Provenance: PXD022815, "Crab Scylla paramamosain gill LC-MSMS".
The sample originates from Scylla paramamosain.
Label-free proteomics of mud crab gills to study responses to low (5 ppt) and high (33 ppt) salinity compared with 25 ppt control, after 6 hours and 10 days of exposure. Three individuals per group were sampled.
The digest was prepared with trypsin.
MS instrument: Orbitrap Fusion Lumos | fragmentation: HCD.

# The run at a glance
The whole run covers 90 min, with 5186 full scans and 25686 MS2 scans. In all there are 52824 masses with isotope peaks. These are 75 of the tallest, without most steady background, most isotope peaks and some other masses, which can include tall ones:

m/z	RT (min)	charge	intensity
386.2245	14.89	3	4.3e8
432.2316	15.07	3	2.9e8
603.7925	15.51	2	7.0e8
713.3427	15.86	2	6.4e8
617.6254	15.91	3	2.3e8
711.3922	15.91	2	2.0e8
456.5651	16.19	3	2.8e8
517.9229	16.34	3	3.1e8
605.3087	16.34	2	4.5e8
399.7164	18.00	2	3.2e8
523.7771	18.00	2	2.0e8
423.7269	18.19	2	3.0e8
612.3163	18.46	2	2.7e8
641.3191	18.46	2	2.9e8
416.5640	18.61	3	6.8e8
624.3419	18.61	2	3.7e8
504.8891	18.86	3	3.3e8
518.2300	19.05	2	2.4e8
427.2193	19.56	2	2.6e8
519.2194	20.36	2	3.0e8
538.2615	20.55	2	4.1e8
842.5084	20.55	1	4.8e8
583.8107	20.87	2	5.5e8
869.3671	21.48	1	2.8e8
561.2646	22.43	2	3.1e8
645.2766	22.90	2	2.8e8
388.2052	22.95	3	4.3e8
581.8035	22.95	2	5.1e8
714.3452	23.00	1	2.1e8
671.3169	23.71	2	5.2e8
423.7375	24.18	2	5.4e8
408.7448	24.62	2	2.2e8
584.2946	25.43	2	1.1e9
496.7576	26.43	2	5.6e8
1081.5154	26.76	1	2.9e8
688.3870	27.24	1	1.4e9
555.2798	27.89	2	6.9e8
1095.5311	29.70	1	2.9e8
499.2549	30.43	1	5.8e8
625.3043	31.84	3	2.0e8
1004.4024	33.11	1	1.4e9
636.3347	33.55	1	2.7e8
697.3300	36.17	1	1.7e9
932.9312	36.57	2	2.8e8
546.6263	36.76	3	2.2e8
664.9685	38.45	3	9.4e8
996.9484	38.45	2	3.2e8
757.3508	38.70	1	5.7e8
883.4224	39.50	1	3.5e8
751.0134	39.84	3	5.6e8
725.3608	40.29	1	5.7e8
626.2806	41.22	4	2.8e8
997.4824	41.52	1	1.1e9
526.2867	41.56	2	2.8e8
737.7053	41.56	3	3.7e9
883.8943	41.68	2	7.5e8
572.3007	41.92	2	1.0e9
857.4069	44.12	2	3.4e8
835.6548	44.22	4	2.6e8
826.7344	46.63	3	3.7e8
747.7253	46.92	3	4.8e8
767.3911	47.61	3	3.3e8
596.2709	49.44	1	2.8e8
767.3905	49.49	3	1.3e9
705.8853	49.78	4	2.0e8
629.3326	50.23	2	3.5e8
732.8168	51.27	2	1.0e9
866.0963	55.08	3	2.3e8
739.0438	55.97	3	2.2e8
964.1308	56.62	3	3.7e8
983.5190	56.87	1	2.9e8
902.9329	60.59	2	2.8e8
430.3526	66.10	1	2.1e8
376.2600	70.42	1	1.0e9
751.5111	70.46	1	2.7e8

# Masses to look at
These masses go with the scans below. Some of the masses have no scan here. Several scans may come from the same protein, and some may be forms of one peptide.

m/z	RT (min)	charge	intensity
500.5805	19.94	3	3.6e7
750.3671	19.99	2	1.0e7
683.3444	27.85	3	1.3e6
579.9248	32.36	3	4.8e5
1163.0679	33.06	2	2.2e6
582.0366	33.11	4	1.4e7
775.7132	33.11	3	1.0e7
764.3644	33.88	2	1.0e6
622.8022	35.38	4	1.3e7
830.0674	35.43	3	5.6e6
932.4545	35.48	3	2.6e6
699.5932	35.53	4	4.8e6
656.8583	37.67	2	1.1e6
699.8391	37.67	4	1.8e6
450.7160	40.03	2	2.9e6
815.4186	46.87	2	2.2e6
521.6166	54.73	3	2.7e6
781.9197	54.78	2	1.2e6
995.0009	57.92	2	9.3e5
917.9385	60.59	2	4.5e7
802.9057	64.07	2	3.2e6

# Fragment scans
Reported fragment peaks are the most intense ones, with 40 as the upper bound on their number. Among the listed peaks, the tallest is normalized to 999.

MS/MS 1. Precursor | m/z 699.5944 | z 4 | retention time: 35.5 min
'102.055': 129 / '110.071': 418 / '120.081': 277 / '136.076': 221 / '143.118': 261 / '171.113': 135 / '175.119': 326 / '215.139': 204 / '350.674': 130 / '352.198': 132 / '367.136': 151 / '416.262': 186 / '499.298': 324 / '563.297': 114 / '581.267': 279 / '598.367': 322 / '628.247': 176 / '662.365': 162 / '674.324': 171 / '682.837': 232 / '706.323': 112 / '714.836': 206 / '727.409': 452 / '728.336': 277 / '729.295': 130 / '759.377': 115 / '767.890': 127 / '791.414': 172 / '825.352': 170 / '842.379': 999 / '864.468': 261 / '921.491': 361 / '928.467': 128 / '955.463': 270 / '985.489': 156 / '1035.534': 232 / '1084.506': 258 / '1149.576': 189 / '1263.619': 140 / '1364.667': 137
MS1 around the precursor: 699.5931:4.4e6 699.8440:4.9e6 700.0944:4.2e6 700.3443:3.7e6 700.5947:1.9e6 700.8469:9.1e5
Fragment annotation: imm E 102.055, imm H 110.071, imm F 120.081, internal IG-CO 143.118, internal IG 171.113, y1 175.119, b2 215.139, b3 352.198, internal HND 367.136, y4 416.262, y5-CH4SO 499.298, y5 563.297, b5 581.267, y6-CH4SO 598.367, y6 662.365, y13-CH4SO++ 682.837, y13-NH3++ 706.323, y13++ 714.836, y7-CH4SO 727.409, b6 728.336, y7 791.414, b7-NH3 825.352, b7 842.379, y8-CH4SO 864.468, y9-CH4SO 921.491, y8 928.467, b8 955.463, y9 985.489, y10-CH4SO 1035.534, b9 1084.506, y11-CH4SO 1149.576, y12-CH4SO 1263.619, y13-CH4SO 1364.667
Top candidate: LTHNDFNIEIGITNNNGHEVM(ox)AAVR (0.99)

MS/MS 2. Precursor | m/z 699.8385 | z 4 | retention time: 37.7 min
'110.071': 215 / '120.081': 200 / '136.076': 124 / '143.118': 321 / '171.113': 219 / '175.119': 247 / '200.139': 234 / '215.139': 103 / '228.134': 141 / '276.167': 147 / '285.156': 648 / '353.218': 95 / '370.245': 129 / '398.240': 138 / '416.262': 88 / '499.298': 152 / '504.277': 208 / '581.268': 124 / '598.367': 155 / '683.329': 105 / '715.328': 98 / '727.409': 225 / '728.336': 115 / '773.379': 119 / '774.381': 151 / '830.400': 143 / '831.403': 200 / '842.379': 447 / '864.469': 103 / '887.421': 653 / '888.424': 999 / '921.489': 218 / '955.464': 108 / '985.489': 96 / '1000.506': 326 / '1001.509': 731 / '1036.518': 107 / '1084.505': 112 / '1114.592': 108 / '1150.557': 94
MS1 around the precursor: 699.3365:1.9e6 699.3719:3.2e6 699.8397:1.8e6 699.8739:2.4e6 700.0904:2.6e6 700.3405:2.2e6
Against scan 1, the neutral mass is about 0.98 Da heavier. The peaks in common include scan 1's b5, b6, b7, b8, b9, y1, y4 and y9. Moved by the same mass, divided by the ion's charge: scan 1's y13++ to 715.328.
Fragment annotation: imm H 110.071, imm F 120.081, y1 175.119, b2 215.139, y4 416.262, y5-CH4SO 499.298, b5 581.268, y6-CH4SO 598.367, y13-CH4SO++ 683.329, y13++ 715.328, y7-CH4SO 727.409, b6 728.336, y7-NH3 774.381, b7 842.379, y8-CH4SO 864.469, y9-CH4SO 921.489, b8 955.464, y9 985.489, y10-CH4SO 1036.518, b9 1084.505, y11-CH4SO 1150.557
Top candidate: LTHNDFNIEIGITNNN(deam)GHEVM(ox)AAVR (0.65); or LTHNDFNIEIGITN(deam)NNGHEVM(ox)AAVR (0.15); or LTHNDFNIEIGITNN(deam)NGHEVM(ox)AAVR (0.10)

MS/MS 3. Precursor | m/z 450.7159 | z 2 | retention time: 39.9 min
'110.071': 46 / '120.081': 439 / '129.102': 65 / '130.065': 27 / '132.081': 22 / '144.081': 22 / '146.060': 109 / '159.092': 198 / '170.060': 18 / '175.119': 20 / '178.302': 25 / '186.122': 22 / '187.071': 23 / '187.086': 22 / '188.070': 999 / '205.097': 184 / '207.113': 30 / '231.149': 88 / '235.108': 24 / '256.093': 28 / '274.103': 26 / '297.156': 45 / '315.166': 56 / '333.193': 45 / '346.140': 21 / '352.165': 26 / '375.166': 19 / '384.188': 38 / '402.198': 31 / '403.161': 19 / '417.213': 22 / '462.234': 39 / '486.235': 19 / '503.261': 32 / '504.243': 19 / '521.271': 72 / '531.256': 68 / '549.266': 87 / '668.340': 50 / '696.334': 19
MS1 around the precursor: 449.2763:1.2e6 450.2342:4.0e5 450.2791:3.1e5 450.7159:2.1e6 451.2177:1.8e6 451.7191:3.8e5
Fragment annotation: imm F 120.081, imm W 159.092, b2 186.122, y1-H2O 187.086, y1 205.097, internal GES-H2O 256.093, internal GES 274.103, b3-H2O 297.156, b3 315.166, y2 352.165, b4-H2O 384.188, b4 402.198, a5 521.271, b5-H2O 531.256, b5 549.266, a6 668.340, b6 696.334
Top candidate: KGESFFW (0.99)

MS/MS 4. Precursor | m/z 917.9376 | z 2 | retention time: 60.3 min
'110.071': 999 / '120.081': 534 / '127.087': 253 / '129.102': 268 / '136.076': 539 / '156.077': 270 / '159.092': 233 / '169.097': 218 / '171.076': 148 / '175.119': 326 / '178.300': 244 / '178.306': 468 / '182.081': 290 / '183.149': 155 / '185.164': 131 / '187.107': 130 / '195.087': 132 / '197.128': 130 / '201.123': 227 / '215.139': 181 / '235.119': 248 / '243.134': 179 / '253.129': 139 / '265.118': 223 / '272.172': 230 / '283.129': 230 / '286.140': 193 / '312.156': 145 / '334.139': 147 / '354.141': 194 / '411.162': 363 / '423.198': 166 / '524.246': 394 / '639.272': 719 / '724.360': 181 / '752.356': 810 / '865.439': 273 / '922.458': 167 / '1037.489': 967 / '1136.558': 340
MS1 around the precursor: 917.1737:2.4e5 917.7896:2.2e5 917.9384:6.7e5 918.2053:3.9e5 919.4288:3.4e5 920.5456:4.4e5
Fragment annotation: imm H 110.071, imm Y 136.076, y1 182.081, internal HG 195.087, internal IE-CO 215.139, internal IE 243.134, y2-H2O 265.118, y2 283.129, internal GID 286.140, b3 354.141, b4 411.162, internal HGID 423.198, b5 524.246, b6 639.272, b14-H2O++ 724.360, b7 752.356, b8 865.439, b9 922.458, b10 1037.489, b11 1136.558
Top candidate: DTHGIDILGDVIESSTY (0.99)

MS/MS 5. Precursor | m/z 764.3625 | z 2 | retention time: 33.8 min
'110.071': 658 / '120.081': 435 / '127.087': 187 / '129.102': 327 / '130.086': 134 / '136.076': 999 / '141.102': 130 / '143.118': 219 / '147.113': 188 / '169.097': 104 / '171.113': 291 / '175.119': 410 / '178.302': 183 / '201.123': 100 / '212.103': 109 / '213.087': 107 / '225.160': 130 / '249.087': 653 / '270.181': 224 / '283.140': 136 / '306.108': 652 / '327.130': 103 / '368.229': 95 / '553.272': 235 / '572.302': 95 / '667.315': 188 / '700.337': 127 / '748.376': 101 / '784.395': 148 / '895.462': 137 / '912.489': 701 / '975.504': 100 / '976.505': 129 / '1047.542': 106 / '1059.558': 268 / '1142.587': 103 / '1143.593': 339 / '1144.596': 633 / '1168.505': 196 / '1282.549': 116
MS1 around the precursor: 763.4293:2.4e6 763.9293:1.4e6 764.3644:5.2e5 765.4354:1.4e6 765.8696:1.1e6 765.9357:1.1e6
Fragment annotation: imm F 120.081, y1-H2O 129.102, y1-NH3 130.086, imm Y 136.076, y1 147.113, internal PD 213.087, b2 249.087, b3 306.108, internal PDN 327.130, internal PSRPD 553.272, y5 572.302, internal PSRPDN 667.315, y8-NH3 895.462, y8 912.489, y9 1059.558, b10 1168.505, b11 1282.549
Top candidate: (fo)-YGGYFPSRPDNVK (0.85)

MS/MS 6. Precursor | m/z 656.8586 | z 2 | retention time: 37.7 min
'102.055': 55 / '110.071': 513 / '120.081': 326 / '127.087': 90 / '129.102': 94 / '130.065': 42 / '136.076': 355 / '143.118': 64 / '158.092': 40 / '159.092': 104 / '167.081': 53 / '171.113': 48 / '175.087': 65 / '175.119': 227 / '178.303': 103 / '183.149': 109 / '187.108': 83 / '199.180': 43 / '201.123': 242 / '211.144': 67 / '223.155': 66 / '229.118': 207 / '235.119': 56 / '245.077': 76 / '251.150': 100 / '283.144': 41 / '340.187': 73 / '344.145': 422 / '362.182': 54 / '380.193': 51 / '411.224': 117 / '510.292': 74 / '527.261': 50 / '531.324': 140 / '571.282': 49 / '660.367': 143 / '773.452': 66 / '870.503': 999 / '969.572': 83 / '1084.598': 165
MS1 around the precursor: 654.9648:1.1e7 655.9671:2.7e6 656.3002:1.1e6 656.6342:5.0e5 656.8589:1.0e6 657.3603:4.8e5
Fragment annotation: imm E 102.055, internal AV-CO 143.118, y1-NH3 158.092, internal AV 171.113, y1 175.119, internal PI-CO 183.149, a2 201.123, internal PI 211.144, b2 229.118, internal ED 245.077, b3 344.145, y6 660.367, y7 773.452, y8 870.503, y9 969.572, y10 1084.598
Top candidate: VEDVPIDAVISR (0.99)

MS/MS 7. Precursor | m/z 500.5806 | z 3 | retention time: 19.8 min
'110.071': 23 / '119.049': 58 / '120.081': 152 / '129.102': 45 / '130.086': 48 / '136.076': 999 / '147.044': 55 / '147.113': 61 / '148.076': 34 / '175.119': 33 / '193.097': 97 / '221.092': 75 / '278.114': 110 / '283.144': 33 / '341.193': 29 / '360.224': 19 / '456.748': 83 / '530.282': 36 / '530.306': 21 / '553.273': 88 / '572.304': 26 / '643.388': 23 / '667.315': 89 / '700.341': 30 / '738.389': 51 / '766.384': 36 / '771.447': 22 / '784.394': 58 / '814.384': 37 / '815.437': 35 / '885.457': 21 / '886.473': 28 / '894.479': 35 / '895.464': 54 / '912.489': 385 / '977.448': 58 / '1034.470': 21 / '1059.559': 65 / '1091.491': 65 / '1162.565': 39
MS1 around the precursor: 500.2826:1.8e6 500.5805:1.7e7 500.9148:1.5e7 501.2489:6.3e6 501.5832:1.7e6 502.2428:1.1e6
Compared with scan 5, this peptide measures about 27.99 Da lighter. The peaks in common include that scan's y1, y5, y8 and y9. Shifted by that mass: that scan's b2 to 221.092, b3 to 278.114.
Fragment annotation: imm F 120.081, y1-H2O 129.102, y1-NH3 130.086, imm Y 136.076, y1 147.113, a2 193.097, b2 221.092, b3 278.114, internal PSR 341.193, y3 360.224, y8++ 456.748, y9++ 530.282, internal PSRPD 553.273, y5 572.304, internal PSRPDN 667.315, y7 815.437, y8-H2O 894.479, y8-NH3 895.464, y8 912.489, y9 1059.559
Top candidate: YGGYFPSRPDNVK (0.99)

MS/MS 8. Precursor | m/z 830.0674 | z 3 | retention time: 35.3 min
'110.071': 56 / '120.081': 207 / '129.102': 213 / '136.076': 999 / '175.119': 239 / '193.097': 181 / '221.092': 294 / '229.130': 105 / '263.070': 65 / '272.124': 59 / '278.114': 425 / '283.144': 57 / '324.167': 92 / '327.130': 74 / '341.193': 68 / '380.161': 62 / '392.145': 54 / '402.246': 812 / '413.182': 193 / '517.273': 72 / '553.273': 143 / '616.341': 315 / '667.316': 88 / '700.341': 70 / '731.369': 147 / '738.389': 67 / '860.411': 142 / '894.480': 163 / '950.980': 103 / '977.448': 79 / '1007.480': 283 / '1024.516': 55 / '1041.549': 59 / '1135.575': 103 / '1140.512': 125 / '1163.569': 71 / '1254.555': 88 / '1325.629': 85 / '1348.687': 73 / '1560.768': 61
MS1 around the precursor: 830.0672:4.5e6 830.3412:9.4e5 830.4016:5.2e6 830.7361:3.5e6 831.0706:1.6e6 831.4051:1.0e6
Against scan 7, this peptide measures about 988.46 Da heavier. Shared peaks include that scan's b2 and b3. Moved by the same mass, divided by the ion's charge: scan 7's y1 to 1135.575 (y10 here), y3 to 1348.687 (y12 here), y5 to 1560.768 (y14 here), y8++ to 950.980 (y17++ here), y9++ to 1024.516 (y18++ here).
Fragment annotation: imm F 120.081, imm Y 136.076, y1 175.119, a2 193.097, b2 221.092, y2-NH3 229.130, internal VDG 272.124, b3 278.114, internal PDN 327.130, internal PSR 341.193, internal FED 392.145, y4 402.246, y5 517.273, internal PSRPD 553.273, y6 616.341, internal PSRPDN 667.316, y7 731.369, y8 860.411, y17++ 950.980, y9 1007.480, y18++ 1024.516, y10 1135.575, b10 1140.512, b11 1254.555, y12 1348.687, y14 1560.768
Top candidate: YGGYFPSRPDNVKFEDVDGVAR (0.99)

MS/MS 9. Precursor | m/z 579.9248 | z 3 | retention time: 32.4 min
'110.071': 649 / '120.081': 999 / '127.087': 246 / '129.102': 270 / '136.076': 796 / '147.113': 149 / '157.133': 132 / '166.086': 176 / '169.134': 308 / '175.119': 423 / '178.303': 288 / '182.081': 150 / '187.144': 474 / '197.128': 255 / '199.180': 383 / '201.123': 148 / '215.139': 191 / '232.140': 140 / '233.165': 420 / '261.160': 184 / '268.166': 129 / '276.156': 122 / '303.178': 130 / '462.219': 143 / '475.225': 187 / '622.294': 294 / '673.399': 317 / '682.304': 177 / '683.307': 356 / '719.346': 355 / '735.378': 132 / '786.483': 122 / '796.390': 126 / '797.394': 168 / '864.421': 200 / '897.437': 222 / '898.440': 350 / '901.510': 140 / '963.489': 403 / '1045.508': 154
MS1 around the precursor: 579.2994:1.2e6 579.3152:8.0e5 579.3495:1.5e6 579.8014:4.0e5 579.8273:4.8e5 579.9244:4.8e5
Fragment annotation: imm H 110.071, imm F 120.081, imm Y 136.076, y1 175.119, y2 232.140, y4 475.225, y5 622.294, y6 719.346
Top candidate: YDNNHVEFPFNEGR (0.90)

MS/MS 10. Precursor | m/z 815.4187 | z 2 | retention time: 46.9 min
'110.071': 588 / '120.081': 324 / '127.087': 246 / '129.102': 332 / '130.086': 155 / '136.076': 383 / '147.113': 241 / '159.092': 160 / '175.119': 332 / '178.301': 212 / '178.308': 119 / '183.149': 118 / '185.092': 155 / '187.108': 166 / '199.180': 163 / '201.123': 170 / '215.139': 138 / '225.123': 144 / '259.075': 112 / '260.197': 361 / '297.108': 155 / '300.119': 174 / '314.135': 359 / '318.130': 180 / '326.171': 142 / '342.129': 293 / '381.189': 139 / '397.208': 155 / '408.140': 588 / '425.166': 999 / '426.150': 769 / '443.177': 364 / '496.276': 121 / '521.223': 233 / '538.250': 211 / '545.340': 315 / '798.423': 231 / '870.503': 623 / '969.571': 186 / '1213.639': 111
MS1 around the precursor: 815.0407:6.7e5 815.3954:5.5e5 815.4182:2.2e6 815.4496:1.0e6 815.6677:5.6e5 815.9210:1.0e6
Compared with scan 6, the neutral mass is about 317.12 Da heavier. The peaks in common include scan 6's y1, y8 and y9.
Fragment annotation: y1 175.119, b2-H2O 185.092, b3-H2O 300.119, b3 318.130, y5 545.340, y8 870.503, y9 969.571, y11 1213.639
Top candidate: TTDVEDVPIDAVISR (0.90)

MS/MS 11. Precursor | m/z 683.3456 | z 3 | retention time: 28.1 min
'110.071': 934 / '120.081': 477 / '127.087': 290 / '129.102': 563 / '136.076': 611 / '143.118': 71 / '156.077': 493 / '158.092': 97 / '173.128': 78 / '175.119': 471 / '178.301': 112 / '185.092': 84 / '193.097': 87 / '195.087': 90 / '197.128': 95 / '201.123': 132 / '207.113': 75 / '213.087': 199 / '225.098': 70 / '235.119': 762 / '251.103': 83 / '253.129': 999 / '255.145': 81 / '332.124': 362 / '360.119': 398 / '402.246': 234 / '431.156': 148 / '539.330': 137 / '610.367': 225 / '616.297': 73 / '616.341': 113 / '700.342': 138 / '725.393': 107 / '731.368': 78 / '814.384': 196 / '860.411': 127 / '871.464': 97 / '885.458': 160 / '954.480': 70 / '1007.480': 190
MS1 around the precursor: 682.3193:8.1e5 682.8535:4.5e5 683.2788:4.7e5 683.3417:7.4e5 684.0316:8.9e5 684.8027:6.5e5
Against scan 8, this peptide measures about 440.17 Da lighter. The peaks in common include scan 8's y1, y4, y6, y7, y8 and y9. Shifted by that mass: scan 8's b10 to 700.342 (b6 here), b11 to 814.384 (b7 here).
Fragment annotation: imm F 120.081, y1-NH3 158.092, y1 175.119, y4 402.246, y6 616.341, b6 700.342, y7 731.368, b7 814.384, y8 860.411, y9 1007.480
Top candidate: FPSRPDNVKFEDVDGVAR (0.90)

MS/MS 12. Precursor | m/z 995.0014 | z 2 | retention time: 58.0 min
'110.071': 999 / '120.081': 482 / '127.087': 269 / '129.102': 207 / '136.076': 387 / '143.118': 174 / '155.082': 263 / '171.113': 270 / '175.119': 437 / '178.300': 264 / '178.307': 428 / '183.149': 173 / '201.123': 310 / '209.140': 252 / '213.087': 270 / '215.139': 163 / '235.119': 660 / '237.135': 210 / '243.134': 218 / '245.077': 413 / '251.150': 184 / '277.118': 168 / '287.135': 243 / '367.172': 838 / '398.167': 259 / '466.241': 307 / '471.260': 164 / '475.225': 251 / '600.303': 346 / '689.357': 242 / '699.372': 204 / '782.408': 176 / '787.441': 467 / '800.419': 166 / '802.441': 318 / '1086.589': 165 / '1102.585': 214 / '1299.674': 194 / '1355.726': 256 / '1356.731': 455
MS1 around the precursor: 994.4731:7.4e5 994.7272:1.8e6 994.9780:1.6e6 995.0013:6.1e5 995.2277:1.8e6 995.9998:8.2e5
Fragment annotation: imm F 120.081, y1 175.119, b2 245.077, y7 787.441, y10 1102.585, y13 1355.726
Top candidate: EDLEFPGVSIDSIALNNR (0.90)

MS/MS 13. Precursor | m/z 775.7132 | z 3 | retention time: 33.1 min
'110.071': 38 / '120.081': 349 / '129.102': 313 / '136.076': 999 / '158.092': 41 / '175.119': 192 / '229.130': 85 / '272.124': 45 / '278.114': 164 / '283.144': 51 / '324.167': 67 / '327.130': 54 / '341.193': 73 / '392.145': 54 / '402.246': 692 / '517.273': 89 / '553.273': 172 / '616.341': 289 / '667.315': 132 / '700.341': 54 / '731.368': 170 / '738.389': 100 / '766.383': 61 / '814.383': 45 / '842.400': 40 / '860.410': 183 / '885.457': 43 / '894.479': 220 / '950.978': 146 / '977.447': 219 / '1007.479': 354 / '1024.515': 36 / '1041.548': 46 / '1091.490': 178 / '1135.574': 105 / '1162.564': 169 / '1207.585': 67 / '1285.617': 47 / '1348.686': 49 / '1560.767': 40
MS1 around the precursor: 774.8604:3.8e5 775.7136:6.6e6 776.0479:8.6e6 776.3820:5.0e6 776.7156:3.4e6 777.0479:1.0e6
Compared with scan 8, this peptide measures about 163.06 Da lighter. Shared peaks include scan 8's y7, y8, y9, y10, y12, y14, y17++ and y18++. Moved by the same mass: scan 8's b10 to 977.447 (b9 here), b11 to 1091.490 (b10 here).
Fragment annotation: imm F 120.081, imm Y 136.076, y1-NH3 158.092, y1 175.119, y2-NH3 229.130, internal VDG 272.124, b3 278.114, internal PDN 327.130, internal PSR 341.193, internal FED 392.145, y4 402.246, y5 517.273, internal PSRPD 553.273, y6 616.341, internal PSRPDN 667.315, y7 731.368, y8-H2O 842.400, y8 860.410, y17++ 950.978, b9 977.447, y9 1007.479, y18++ 1024.515, b10 1091.490, y10 1135.574, y12 1348.686, y14 1560.767
Top candidate: GGYFPSRPDNVKFEDVDGVAR (0.99)

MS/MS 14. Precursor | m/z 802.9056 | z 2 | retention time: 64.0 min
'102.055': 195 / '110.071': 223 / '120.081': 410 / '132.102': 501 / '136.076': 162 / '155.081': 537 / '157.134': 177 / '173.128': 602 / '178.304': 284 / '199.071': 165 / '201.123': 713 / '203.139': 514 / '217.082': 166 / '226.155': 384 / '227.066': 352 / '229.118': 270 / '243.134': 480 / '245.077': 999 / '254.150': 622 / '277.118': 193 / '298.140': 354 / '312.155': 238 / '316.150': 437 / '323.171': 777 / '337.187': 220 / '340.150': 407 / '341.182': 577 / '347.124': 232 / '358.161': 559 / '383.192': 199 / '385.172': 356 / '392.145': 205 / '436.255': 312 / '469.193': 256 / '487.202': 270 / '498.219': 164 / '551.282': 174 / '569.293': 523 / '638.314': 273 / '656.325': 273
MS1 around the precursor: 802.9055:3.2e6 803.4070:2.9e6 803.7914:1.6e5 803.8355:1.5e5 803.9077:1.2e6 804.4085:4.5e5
Fragment annotation: a1 102.055, imm F 120.081, y1 132.102, y2 203.139, a2 217.082, b2-H2O 227.066, b2 245.077, internal PGV 254.150, internal SID-H2O 298.140, internal SID 316.150, b3-H2O 340.150, internal PGVS 341.182, b3 358.161, b4-H2O 469.193, b4 487.202, internal PGVSID 569.293
Top candidate: EDLEFPGVSIDSIAL (0.85)

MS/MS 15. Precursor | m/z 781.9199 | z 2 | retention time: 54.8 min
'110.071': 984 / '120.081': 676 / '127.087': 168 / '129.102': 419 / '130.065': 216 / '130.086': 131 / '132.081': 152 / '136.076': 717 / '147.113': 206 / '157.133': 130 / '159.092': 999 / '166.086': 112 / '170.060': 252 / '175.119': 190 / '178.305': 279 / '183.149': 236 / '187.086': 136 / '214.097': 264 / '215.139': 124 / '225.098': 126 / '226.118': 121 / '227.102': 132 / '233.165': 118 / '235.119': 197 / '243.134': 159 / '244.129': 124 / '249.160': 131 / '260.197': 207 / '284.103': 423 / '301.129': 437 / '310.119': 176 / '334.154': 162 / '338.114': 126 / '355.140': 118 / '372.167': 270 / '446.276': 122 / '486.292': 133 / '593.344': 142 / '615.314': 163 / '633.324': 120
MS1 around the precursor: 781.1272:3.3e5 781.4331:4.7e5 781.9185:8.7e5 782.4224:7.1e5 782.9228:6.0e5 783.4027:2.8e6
Fragment annotation: imm F 120.081, y1-H2O 129.102, y1-NH3 130.086, y1 147.113, imm W 159.092, y2 260.197, b2-NH3 284.103, b2 301.129, b3-NH3 355.140, b3 372.167, y3 446.276, y4 593.344
Top candidate: WNAIELDKFWIK (0.99)

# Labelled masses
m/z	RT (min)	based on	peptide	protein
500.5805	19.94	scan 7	YGGYFPSRPDNVK	Tyrosinase copper-binding domain-containing protein (A0AAW0T582)
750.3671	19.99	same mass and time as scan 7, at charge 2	YGGYFPSRPDNVK	Tyrosinase copper-binding domain-containing protein (A0AAW0T582)
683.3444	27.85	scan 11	FPSRPDNVKFEDVDGVAR	Tyrosinase copper-binding domain-containing protein (A0AAW0T582)
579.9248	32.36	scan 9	YDNNHVEFPFNEGR	Tyrosinase copper-binding domain-containing protein (A0AAW0T582)
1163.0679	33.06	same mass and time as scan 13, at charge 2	GGYFPSRPDNVKFEDVDGVAR	Tyrosinase copper-binding domain-containing protein (A0AAW0T582)
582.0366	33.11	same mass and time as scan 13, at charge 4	GGYFPSRPDNVKFEDVDGVAR	Tyrosinase copper-binding domain-containing protein (A0AAW0T582)
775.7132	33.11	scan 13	GGYFPSRPDNVKFEDVDGVAR	Tyrosinase copper-binding domain-containing protein (A0AAW0T582)
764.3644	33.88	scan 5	(fo)-YGGYFPSRPDNVK	Tyrosinase copper-binding domain-containing protein (A0AAW0T582)
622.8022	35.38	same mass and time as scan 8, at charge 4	YGGYFPSRPDNVKFEDVDGVAR	Tyrosinase copper-binding domain-containing protein (A0AAW0T582)
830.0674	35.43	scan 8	YGGYFPSRPDNVKFEDVDGVAR	Tyrosinase copper-binding domain-containing protein (A0AAW0T582)
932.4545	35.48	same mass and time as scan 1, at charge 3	LTHNDFNIEIGITNNNGHEVM(ox)AAVR	Tyrosinase copper-binding domain-containing protein (A0AAW0T582)
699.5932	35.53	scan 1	LTHNDFNIEIGITNNNGHEVM(ox)AAVR	Tyrosinase copper-binding domain-containing protein (A0AAW0T582)
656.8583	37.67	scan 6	VEDVPIDAVISR	Tyrosinase copper-binding domain-containing protein (A0AAW0T582)
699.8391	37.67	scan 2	LTHNDFNIEIGITNNN(deam)GHEVM(ox)AAVR (site uncertain)	Tyrosinase copper-binding domain-containing protein (A0AAW0T582)
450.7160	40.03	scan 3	KGESFFW	Tyrosinase copper-binding domain-containing protein (A0AAW0T582)
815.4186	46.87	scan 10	TTDVEDVPIDAVISR	Tyrosinase copper-binding domain-containing protein (A0AAW0T582)
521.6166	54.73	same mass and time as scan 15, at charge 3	WNAIELDKFWIK	Tyrosinase copper-binding domain-containing protein (A0AAW0T582)
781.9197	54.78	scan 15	WNAIELDKFWIK	Tyrosinase copper-binding domain-containing protein (A0AAW0T582)
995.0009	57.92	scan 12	EDLEFPGVSIDSIALNNR	Tyrosinase copper-binding domain-containing protein (A0AAW0T582)
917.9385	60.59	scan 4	DTHGIDILGDVIESSTY	Tyrosinase copper-binding domain-containing protein (A0AAW0T582)
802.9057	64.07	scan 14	EDLEFPGVSIDSIAL	Tyrosinase copper-binding domain-containing protein (A0AAW0T582)

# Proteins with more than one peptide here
- Scans 1, 2, 3, 4, 5, 6, 7, 8, 9, 10, 11, 12, 13, 14 and 15: 13 peptides of Tyrosinase copper-binding domain-containing protein (O3P69_015363, A0AAW0T582). These scans cover residues 239-245, 287-308, 340-356, 427-444, 463-502 and 509-534 of its 676 residues.